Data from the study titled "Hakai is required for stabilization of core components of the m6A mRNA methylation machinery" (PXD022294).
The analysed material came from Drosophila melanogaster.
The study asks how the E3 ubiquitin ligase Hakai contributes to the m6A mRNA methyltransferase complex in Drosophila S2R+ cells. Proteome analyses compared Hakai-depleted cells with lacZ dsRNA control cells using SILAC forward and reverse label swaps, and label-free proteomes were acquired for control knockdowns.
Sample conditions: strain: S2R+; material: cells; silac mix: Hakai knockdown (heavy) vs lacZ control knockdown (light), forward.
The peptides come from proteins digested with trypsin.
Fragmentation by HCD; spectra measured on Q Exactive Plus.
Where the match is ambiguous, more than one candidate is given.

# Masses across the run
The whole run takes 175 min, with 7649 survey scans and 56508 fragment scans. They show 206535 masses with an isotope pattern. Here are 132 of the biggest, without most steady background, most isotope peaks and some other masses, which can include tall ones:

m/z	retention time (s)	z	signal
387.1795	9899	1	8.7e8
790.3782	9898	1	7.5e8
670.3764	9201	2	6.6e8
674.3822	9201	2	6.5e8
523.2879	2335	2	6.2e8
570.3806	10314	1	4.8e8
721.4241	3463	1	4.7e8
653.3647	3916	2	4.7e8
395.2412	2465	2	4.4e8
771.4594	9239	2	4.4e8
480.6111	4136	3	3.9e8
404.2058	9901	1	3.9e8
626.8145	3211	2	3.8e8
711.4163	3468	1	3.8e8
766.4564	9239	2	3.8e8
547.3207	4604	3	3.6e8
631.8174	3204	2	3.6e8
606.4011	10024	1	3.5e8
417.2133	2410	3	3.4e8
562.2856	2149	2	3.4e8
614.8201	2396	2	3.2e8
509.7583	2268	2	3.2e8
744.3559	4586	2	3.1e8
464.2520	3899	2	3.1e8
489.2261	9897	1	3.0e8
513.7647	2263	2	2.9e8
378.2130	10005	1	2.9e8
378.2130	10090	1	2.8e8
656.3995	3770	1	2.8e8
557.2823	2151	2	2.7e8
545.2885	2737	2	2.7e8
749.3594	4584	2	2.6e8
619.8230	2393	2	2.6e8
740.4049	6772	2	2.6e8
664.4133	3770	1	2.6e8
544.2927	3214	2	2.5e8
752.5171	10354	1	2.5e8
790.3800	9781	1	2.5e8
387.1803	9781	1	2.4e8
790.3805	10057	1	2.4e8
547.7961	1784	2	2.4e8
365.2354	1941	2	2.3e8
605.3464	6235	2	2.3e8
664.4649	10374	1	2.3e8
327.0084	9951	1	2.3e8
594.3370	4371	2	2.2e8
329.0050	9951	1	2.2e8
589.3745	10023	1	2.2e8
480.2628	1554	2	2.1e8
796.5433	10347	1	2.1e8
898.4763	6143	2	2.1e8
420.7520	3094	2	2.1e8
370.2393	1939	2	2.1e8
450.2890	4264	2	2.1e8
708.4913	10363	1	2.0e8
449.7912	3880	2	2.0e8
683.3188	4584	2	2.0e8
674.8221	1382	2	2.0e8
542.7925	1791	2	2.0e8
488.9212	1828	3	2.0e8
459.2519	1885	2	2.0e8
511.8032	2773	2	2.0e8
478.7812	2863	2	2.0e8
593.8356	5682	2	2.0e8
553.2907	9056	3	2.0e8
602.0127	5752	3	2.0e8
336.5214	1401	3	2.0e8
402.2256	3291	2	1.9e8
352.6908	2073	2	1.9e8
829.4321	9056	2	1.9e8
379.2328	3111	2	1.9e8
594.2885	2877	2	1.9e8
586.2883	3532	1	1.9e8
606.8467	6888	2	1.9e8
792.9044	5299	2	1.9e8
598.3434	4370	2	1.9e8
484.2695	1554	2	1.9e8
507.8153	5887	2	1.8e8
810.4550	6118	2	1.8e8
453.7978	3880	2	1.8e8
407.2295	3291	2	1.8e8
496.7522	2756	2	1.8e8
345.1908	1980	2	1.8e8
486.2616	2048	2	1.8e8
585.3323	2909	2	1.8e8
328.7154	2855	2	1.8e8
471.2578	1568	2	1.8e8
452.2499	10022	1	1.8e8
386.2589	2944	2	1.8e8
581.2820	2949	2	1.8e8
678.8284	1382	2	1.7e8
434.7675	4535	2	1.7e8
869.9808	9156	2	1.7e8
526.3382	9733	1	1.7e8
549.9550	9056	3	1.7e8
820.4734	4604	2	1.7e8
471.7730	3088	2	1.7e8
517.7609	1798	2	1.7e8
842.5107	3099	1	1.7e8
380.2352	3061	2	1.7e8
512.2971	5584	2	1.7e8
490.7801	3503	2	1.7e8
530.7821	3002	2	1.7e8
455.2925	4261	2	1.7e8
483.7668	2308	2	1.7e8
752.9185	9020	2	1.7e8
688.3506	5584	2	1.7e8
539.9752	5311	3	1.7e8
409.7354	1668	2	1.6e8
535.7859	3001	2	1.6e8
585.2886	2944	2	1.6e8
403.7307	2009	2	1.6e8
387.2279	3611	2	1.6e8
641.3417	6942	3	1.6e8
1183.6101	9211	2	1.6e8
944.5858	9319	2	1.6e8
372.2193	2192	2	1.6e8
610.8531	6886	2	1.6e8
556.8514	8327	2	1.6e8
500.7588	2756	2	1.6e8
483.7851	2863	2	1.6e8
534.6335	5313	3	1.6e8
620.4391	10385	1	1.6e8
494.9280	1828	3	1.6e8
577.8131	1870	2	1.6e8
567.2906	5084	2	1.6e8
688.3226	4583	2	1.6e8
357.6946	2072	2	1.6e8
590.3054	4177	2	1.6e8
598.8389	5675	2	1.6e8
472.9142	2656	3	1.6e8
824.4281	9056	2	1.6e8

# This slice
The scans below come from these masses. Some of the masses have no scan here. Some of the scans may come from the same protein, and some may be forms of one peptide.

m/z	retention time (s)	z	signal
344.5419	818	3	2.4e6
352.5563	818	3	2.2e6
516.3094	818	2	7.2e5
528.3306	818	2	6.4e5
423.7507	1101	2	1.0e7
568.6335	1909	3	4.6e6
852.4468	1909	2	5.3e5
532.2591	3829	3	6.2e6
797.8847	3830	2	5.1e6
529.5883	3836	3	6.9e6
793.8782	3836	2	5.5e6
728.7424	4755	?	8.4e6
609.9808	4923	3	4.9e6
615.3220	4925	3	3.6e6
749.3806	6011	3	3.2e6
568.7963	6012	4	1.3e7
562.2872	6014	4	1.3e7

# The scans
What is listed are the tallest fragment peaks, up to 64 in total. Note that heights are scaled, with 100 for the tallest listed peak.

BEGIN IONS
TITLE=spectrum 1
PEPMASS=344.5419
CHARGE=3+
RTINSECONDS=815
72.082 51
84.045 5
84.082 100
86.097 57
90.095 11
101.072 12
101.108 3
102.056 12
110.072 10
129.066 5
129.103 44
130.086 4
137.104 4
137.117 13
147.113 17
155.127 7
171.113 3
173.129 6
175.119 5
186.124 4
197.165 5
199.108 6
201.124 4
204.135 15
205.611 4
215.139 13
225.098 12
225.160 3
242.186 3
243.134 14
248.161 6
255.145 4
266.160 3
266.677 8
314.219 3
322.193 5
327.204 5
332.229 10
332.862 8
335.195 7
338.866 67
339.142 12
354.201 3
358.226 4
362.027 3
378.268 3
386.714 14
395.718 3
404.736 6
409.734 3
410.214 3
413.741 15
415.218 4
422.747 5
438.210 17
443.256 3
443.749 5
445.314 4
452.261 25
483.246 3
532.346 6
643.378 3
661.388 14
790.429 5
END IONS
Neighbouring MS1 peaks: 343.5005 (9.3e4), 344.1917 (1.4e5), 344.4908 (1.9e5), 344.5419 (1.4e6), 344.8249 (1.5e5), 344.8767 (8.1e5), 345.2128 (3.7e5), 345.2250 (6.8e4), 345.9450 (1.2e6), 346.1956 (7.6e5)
Fragment annotation: 84.045 is E-H2O immonium, 84.082 is K-NH3 immonium, 86.097 is L/I immonium, 101.108 is a1+, 102.056 is E immonium, 129.103 is y1-H2O+, 130.086 is y1-NH3+, 147.113 is y1+, 186.124 is y2-H2O+, 204.135 is y2+, 225.160 is b2-NH3+, 242.186 is b2+, 266.677 is y5++, 314.219 is y3-H2O+, 322.193 is y6-H2O++, 332.229 is y3+, 338.866 is parent-NH3+++, 354.201 is b3-NH3+, 386.714 is y7-H2O++, 395.718 is y7++, 443.256 is b8++, 443.749 is y8-NH3++, 445.314 is y4+, 452.261 is y8++, 483.246 is b4-NH3+, 532.346 is y5+, 643.378 is y6-H2O+, 661.388 is y6+, 790.429 is y7+
Peptide matches: {"KLEESLKGK": "very strong"}

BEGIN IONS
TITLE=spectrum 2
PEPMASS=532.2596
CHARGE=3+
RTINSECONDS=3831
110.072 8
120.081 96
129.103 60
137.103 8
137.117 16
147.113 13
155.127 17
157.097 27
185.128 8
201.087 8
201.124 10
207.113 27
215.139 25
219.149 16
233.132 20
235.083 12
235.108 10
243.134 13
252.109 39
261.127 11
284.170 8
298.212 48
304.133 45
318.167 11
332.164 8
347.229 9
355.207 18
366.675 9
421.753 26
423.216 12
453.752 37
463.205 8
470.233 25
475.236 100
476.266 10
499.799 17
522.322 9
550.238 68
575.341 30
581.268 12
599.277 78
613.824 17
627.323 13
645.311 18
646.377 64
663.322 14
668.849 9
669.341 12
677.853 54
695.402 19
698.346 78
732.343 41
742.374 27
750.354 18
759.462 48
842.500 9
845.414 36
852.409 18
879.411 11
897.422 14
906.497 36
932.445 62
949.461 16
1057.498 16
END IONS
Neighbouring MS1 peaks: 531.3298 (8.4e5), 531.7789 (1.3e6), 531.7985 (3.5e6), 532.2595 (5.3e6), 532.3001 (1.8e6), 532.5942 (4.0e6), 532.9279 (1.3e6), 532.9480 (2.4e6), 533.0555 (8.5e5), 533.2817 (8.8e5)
Fragment annotation: 110.072 is H immonium, 120.081 is F immonium, 137.117 is y1-H2O+, 155.127 is y1+, 201.087 is int AE, 201.124 is int SL, 207.113 is int SF-CO, 235.083 is b2-NH3+, 235.108 is int SF, 252.109 is b2+, 284.170 is y2+, 332.164 is b6++, 355.207 is y3+, 366.675 is b7-H2O++, 463.205 is b4+, 470.233 is y4+, 550.238 is b5+, 581.268 is y5-H2O+, 599.277 is y5+, 645.311 is b6-H2O+, 663.322 is b6+, 698.346 is y6+, 732.343 is b7-H2O+, 750.354 is b7+, 845.414 is y7+, 879.411 is b8-H2O+, 897.422 is b8+, 932.445 is y8+
Peptide matches: {"NHPNSLSFVEDAEK[Label:13C(6)15N(2)]": "very strong"}

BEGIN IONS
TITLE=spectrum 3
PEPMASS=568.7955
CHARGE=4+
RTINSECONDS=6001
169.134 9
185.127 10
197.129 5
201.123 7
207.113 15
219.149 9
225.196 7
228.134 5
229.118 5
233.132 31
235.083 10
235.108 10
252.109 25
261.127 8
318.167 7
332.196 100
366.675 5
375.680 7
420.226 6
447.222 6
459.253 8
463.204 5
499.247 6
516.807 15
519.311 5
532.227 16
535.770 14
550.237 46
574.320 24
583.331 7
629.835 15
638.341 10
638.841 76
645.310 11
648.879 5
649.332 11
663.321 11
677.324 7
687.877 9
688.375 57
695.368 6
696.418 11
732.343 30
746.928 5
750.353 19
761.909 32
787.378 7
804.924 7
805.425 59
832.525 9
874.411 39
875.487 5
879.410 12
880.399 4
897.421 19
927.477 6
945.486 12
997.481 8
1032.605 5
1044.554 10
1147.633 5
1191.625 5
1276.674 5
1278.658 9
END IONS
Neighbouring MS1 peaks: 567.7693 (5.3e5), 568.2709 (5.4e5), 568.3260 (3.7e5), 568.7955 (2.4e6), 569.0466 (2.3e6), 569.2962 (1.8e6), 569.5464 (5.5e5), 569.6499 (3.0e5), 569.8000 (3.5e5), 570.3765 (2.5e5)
Against scan 2, this peptide measures about 677.40 Da heavier. Shared peaks include scan 2's b2+, b4+, b5+, b6+, b7+ and b8+. Moved by the same mass: that scan's y1+ to 832.525 (y6+ here), y3+ to 1032.605 (y8+ here), y4+ to 1147.633 (y9+ here), y5+ to 1276.674 (y10+ here).
Fragment annotation: 185.127 is y1+, 201.123 is int SL, 207.113 is int SF-CO, 229.118 is int VE, 235.083 is b2-NH3+, 235.108 is int SF, 252.109 is b2+, 332.196 is y2+, 366.675 is b7-H2O++, 375.680 is b7++, 447.222 is y3+, 459.253 is y11+++, 463.204 is b4+, 516.807 is y8++, 532.227 is b5-H2O+, 550.237 is b5+, 574.320 is y9++, 583.331 is y4+, 629.835 is y10-H2O++, 638.841 is y10++, 645.310 is b6-H2O+, 663.321 is b6+, 688.375 is y11++, 696.418 is y5+, 732.343 is b7-H2O+, 750.353 is b7+, 761.909 is y12++, 805.425 is y13++, 832.525 is y6+, 879.410 is b8-H2O+, 880.399 is b8-NH3+, 897.421 is b8+, 1032.605 is y8+, 1147.633 is y9+, 1276.674 is y10+
Peptide matches: {"NHPNSLSFVEDAEK[Label:13C(6)15N(2)]LK[Label:13C(6)15N(2)]DFR[Label:13C(6)15N(4)]": "very strong"}

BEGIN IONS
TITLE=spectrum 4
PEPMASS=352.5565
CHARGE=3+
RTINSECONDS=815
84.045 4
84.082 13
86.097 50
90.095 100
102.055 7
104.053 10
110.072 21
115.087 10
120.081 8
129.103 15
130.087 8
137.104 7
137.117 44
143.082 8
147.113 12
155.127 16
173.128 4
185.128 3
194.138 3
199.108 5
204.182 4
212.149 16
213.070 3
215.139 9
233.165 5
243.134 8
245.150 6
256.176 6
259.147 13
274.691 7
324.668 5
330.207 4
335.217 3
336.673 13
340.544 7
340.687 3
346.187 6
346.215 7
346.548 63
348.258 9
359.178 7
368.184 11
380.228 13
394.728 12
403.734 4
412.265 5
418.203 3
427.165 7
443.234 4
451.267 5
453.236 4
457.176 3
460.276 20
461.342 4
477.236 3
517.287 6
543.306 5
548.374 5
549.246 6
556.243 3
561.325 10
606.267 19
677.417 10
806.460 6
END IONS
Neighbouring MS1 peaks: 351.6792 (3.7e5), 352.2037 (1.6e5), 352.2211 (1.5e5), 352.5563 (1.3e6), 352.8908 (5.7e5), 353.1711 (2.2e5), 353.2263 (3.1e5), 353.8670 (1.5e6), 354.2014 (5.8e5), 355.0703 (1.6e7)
Fragment annotation: 84.045 is E-H2O immonium, 86.097 is L/I immonium, 102.055 is E immonium, 137.117 is y1-H2O+, 155.127 is y1+, 194.138 is y2-H2O+, 212.149 is y2+, 274.691 is y5++, 330.207 is y6-H2O++, 346.548 is parent-H2O+++, 348.258 is y3+, 394.728 is y7-H2O++, 403.734 is y7++, 451.267 is b8++, 460.276 is y8++, 461.342 is y4+, 548.374 is y5+, 677.417 is y6+, 806.460 is y7+
Peptide matches: {"K[Label:13C(6)15N(2)]LEESLK[Label:13C(6)15N(2)]GK[Label:13C(6)15N(2)]": "very strong"}

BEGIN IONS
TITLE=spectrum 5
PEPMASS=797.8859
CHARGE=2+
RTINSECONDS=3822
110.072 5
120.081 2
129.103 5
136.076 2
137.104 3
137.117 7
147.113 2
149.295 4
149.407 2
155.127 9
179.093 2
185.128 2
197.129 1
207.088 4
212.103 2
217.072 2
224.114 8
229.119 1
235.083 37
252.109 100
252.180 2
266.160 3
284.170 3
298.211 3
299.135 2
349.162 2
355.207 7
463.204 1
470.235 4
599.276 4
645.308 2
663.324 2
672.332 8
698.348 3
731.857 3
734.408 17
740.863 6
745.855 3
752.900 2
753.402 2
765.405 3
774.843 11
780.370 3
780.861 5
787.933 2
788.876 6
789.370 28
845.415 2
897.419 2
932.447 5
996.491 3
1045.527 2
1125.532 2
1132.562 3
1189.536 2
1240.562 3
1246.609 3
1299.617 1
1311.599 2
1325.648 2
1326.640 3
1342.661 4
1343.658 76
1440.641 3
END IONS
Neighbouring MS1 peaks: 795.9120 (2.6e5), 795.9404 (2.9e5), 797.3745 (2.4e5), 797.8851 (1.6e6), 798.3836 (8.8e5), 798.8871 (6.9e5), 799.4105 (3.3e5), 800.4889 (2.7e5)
The same neutral mass as scan 2, at another charge and at about the same time. Recurring here: scan 2's y1+, y2+, y3+, y4+, y5+, y6+, y7+ and y8+.
Fragment annotation: 110.072 is H immonium, 120.081 is F immonium, 137.117 is y1-H2O+, 155.127 is y1+, 212.103 is int PN, 224.114 is a2+, 229.119 is int VE, 235.083 is b2-NH3+, 252.109 is b2+, 266.160 is y2-H2O+, 284.170 is y2+, 299.135 is int PNS, 349.162 is b3+, 355.207 is y3+, 463.204 is b4+, 470.235 is y4+, 599.276 is y5+, 645.308 is b6-H2O+, 663.324 is b6+, 672.332 is y12++, 698.348 is y6+, 731.857 is y13-H2O++, 740.863 is y13++, 788.876 is parent-H2O++, 789.370 is parent-NH3++, 845.415 is y7+, 897.419 is b8+, 932.447 is y8+, 996.491 is b9+, 1045.527 is y9+, 1125.532 is b10+, 1132.562 is y10+, 1240.562 is b11+, 1246.609 is y11+, 1311.599 is b12+, 1325.648 is y12-H2O+, 1326.640 is y12-NH3+, 1343.658 is y12+, 1440.641 is b13+
Peptide matches: {"NHPNSLSFVEDAEK[Label:13C(6)15N(2)]": "very strong"}

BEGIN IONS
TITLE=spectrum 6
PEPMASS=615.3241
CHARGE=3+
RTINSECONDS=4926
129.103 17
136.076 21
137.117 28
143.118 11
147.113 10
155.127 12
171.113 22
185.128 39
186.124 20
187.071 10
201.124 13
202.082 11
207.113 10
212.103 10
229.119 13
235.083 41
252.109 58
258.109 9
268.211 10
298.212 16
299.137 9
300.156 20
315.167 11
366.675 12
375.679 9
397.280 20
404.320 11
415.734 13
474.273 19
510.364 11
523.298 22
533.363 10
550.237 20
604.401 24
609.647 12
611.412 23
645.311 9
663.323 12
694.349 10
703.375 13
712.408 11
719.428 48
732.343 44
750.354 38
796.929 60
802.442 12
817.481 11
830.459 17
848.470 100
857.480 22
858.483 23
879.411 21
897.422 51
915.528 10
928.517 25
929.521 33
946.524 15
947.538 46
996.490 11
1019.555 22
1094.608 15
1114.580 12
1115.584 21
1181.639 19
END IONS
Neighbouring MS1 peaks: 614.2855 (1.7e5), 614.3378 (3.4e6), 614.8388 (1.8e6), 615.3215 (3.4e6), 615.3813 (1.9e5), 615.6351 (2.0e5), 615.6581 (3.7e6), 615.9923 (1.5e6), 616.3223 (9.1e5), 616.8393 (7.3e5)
Against scan 5, this peptide measures about 249.19 Da heavier. Shared peaks include scan 5's b2+, b6+, b8+, b9+ and y1+. Moved by the same mass: scan 5's y2+ to 533.363 (y4+ here), y3+ to 604.401 (y5+ here), y4+ to 719.428 (y6+ here), y5+ to 848.470 (y7+ here), y6+ to 947.538 (y8+ here).
Fragment annotation: 137.117 is y1-H2O+, 155.127 is y1+, 187.071 is int DA, 201.124 is int SL, 202.082 is int NS, 212.103 is int PN, 229.119 is int VE, 235.083 is b2-NH3+, 252.109 is b2+, 268.211 is y2+, 299.137 is int PNS, 315.167 is int NSL, 366.675 is b7-H2O++, 375.679 is b7++, 404.320 is y3+, 415.734 is y7-H2O++, 474.273 is y8++, 533.363 is y4+, 550.237 is b5+, 604.401 is y5+, 609.647 is parent-NH3+++, 645.311 is b6-H2O+, 663.323 is b6+, 719.428 is y6+, 732.343 is b7-H2O+, 750.354 is b7+, 796.929 is y14++, 830.459 is y7-H2O+, 848.470 is y7+, 879.411 is b8-H2O+, 897.422 is b8+, 929.521 is y8-H2O+, 947.538 is y8+, 996.490 is b9+, 1094.608 is y9+, 1181.639 is y10+
Peptide matches: {"NHPNSLSFVEDAEK[Label:13C(6)15N(2)]LK[Label:13C(6)15N(2)]": "very strong"}

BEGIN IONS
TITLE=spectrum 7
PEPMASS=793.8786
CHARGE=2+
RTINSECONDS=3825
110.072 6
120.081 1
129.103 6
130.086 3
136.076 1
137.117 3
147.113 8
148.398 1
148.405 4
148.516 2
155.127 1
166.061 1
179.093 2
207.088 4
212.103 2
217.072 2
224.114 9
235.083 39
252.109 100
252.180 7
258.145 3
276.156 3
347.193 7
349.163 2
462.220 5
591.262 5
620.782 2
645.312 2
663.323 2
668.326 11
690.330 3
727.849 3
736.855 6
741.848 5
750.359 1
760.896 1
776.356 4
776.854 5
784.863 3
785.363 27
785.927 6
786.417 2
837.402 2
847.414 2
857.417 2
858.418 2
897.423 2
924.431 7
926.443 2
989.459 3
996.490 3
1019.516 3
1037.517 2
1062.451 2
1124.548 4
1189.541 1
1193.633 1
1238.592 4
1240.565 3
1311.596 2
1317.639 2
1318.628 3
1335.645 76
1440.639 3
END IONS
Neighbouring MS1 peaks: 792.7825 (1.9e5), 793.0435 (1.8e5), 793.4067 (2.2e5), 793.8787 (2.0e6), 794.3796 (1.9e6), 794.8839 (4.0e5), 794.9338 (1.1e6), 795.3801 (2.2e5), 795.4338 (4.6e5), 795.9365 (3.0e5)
Relative to scan 2, the neutral mass is about 8.01 Da lighter. The peaks in common include that scan's b2+, b6+, b7+ and b8+. Moved by the same mass: that scan's y1+ to 147.113, y2+ to 276.156, y3+ to 347.193, y4+ to 462.220, y5+ to 591.262.
Fragment annotation: 110.072 is H immonium, 120.081 is F immonium, 129.103 is y1-H2O+, 130.086 is y1-NH3+, 147.113 is y1+, 212.103 is int PN, 224.114 is a2+, 235.083 is b2-NH3+, 252.109 is b2+, 258.145 is y2-H2O+, 276.156 is y2+, 347.193 is y3+, 349.163 is b3+, 462.220 is y4+, 591.262 is y5+, 620.782 is b11++, 645.312 is b6-H2O+, 663.323 is b6+, 668.326 is y12++, 690.330 is y6+, 727.849 is y13-H2O++, 736.855 is y13++, 750.359 is b7+, 785.363 is parent-NH3++, 837.402 is y7+, 897.423 is b8+, 924.431 is y8+, 996.490 is b9+, 1037.517 is y9+, 1124.548 is y10+, 1238.592 is y11+, 1240.565 is b11+, 1311.596 is b12+, 1317.639 is y12-H2O+, 1318.628 is y12-NH3+, 1335.645 is y12+, 1440.639 is b13+
Peptide matches: {"NHPNSLSFVEDAEK": "very strong"}

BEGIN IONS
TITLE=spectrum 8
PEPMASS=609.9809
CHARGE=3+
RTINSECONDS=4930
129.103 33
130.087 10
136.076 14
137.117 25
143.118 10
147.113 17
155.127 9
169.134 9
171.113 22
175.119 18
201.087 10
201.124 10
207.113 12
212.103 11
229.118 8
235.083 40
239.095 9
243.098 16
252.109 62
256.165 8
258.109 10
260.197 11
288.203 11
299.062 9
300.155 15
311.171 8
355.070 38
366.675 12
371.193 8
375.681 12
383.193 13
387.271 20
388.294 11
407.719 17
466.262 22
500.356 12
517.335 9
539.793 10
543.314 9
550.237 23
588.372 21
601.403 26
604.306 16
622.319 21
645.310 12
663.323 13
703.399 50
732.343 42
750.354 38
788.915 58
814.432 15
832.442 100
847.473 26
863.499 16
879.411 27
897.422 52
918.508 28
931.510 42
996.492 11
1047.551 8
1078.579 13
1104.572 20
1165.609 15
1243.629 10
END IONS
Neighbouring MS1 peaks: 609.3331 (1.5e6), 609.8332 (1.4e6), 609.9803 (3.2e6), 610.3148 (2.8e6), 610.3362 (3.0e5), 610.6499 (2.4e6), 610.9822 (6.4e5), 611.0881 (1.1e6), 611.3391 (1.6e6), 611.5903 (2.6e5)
Relative to scan 6, the neutral mass is about 16.03 Da lighter. Shared peaks include scan 6's b2+, b5+, b6+, b7+, b7++, b8+ and b9+. Shifted by that mass: that scan's y3+ to 388.294, y4+ to 517.335, y5+ to 588.372, y6+ to 703.399, y7+ to 832.442.
Fragment annotation: 129.103 is y1-H2O+, 130.087 is y1-NH3+, 147.113 is y1+, 201.087 is int AE, 201.124 is int SL, 212.103 is int PN, 229.118 is int VE, 235.083 is b2-NH3+, 252.109 is b2+, 260.197 is y2+, 366.675 is b7-H2O++, 375.681 is b7++, 388.294 is y3+, 407.719 is y7-H2O++, 466.262 is y8++, 517.335 is y4+, 539.793 is y9++, 550.237 is b5+, 588.372 is y5+, 604.306 is parent-NH3+++, 645.310 is b6-H2O+, 663.323 is b6+, 703.399 is y6+, 732.343 is b7-H2O+, 750.354 is b7+, 788.915 is y14++, 814.432 is y7-H2O+, 832.442 is y7+, 879.411 is b8-H2O+, 897.422 is b8+, 931.510 is y8+, 996.492 is b9+, 1078.579 is y9+, 1165.609 is y10+
Peptide matches: {"NHPNSLSFVEDAEKLK": "very strong"}

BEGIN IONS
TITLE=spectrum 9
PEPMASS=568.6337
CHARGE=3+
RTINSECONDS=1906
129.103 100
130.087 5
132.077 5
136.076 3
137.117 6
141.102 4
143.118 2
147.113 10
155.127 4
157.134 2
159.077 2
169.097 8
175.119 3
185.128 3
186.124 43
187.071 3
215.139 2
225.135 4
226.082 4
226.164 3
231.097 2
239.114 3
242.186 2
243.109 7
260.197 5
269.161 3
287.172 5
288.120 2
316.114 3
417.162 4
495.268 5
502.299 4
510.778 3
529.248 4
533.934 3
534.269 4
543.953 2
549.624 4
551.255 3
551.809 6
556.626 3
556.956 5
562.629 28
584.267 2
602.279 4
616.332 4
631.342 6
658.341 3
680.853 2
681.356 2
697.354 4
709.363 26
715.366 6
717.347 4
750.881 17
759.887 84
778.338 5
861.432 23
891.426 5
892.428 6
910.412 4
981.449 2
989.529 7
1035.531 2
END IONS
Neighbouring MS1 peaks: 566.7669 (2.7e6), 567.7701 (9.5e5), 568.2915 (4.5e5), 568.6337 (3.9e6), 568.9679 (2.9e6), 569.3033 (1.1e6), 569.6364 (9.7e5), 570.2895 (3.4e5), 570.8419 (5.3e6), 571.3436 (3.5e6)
Fragment annotation: 129.103 is y1-H2O+, 130.087 is y1-NH3+, 147.113 is y1+, 159.077 is int TG, 169.097 is b2-NH3+, 186.124 is b2+, 187.071 is int GE, 231.097 is int TE, 242.186 is y2-H2O+, 243.109 is int NQ, 260.197 is y2+, 269.161 is b3-H2O+, 287.172 is b3+, 288.120 is int TGE, 316.114 is int GEE, 417.162 is int TGEE, 495.268 is y8++, 502.299 is y4+, 549.624 is y14+++, 551.809 is y9++, 562.629 is parent-H2O+++, 584.267 is b6-H2O+, 602.279 is b6+, 616.332 is y10++, 631.342 is y5+, 680.853 is y11++, 681.356 is y11++ 13C, 697.354 is b7-H2O+, 709.363 is y12++, 715.366 is b7+, 750.881 is y13-H2O++, 759.887 is y13++, 861.432 is y7+, 989.529 is y8+
Peptide matches: {"GKTGEELKTEENQLK": "very strong"}

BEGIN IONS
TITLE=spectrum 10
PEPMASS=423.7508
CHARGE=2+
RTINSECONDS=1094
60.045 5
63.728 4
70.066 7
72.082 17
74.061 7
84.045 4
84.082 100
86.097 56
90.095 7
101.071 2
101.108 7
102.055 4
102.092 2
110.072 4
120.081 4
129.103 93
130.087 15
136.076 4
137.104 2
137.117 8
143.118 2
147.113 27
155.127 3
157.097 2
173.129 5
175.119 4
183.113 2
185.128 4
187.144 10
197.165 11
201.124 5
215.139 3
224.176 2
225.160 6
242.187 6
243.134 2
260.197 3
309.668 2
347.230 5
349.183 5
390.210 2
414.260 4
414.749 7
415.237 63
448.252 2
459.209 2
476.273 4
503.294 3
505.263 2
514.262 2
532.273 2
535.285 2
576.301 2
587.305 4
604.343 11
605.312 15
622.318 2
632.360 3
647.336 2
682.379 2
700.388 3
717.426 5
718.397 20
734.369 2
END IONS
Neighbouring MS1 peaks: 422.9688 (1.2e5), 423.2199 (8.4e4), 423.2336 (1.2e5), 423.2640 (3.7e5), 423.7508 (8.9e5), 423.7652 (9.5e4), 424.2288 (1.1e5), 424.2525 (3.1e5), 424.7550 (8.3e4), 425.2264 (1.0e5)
Compared with scan 1, the neutral mass is about 185.12 Da lighter. The peaks in common include scan 1's b2+ and y1+. Shifted by that mass: scan 1's y4+ to 260.197 (y2+ here), y5+ to 347.230 (y3+ here), y6+ to 476.273 (y4+ here), y7+ to 605.312 (y5+ here).
Fragment annotation: 60.045 is S immonium, 84.045 is E-H2O immonium, 84.082 is K-NH3 immonium, 86.097 is L/I immonium, 101.108 is a1+, 102.055 is E immonium, 129.103 is y1-H2O+, 130.087 is y1-NH3+, 147.113 is y1+, 224.176 is b2-H2O+, 225.160 is b2-NH3+, 242.187 is b2+, 260.197 is y2+, 347.230 is y3+, 414.749 is parent-H2O++, 415.237 is parent-NH3++, 459.209 is int LEES, 476.273 is y4+, 587.305 is b5+, 605.312 is y5+, 682.379 is b6-H2O+, 700.388 is b6+, 718.397 is y6+
Peptide matches: {"KLEESLK": "very strong"}

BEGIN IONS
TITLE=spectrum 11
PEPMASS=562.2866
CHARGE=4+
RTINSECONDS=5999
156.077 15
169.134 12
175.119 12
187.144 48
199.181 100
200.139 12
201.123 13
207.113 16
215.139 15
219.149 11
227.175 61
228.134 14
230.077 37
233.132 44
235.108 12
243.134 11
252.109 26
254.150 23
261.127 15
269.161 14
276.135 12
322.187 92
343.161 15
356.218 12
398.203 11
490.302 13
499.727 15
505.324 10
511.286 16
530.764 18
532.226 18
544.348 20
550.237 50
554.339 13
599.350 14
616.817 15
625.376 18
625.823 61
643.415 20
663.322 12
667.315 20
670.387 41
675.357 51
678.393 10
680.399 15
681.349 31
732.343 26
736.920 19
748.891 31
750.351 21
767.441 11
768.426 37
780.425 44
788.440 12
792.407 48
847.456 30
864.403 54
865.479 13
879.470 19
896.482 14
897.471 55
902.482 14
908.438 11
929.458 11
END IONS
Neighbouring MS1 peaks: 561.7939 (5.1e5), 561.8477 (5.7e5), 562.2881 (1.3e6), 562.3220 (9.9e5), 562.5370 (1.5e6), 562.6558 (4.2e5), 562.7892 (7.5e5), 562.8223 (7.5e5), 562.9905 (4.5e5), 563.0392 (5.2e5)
Against scan 8, this peptide measures about 418.20 Da heavier. The peaks in common include that scan's b2+, b5+, b6+ and b7+. Shifted by that mass, divided by the ion's charge: that scan's y2+ to 678.393 (y5+ here), y8++ to 675.357 (y11++ here), y9++ to 748.891 (y12++ here).
Fragment annotation: 175.119 is y1+, 252.109 is b2+, 322.187 is y2+, 532.226 is b5-H2O+, 550.237 is b5+, 616.817 is y10-H2O++, 625.823 is y10++, 663.322 is b6+, 675.357 is y11++, 678.393 is y5+, 732.343 is b7-H2O+, 748.891 is y12++, 750.351 is b7+, 792.407 is y13++
Peptide matches: {"NHPNSLSFVEDAEKLKDFR": "very strong"}

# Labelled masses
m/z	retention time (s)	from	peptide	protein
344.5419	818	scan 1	KLEESLKGK	cass
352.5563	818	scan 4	K[Label:13C(6)15N(2)]LEESLK[Label:13C(6)15N(2)]GK[Label:13C(6)15N(2)]	cass
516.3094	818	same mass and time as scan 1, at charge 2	KLEESLKGK	cass
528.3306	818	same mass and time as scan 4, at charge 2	K[Label:13C(6)15N(2)]LEESLK[Label:13C(6)15N(2)]GK[Label:13C(6)15N(2)]	cass
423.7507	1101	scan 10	KLEESLK	cass
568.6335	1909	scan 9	GKTGEELKTEENQLK	cass
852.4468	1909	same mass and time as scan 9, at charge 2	GKTGEELKTEENQLK	cass
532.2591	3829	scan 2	NHPNSLSFVEDAEK[Label:13C(6)15N(2)]	cass
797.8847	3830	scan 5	NHPNSLSFVEDAEK[Label:13C(6)15N(2)]	cass
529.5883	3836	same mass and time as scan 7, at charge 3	NHPNSLSFVEDAEK	cass
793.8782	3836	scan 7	NHPNSLSFVEDAEK	cass
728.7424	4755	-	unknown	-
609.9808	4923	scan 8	NHPNSLSFVEDAEKLK	cass
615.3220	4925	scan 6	NHPNSLSFVEDAEK[Label:13C(6)15N(2)]LK[Label:13C(6)15N(2)]	cass
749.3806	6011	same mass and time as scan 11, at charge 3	NHPNSLSFVEDAEKLKDFR	cass
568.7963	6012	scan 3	NHPNSLSFVEDAEK[Label:13C(6)15N(2)]LK[Label:13C(6)15N(2)]DFR[Label:13C(6)15N(4)]	cass
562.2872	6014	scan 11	NHPNSLSFVEDAEKLKDFR	cass

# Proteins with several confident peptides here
- Scans 1, 2, 3, 4, 5, 6, 7, 8, 9, 10 and 11: 6 peptides of Apoptosis inhibitor 5 homolog (cass, Q9V431). These scans cover residues 360-378 and 394-415 of its 536 residues.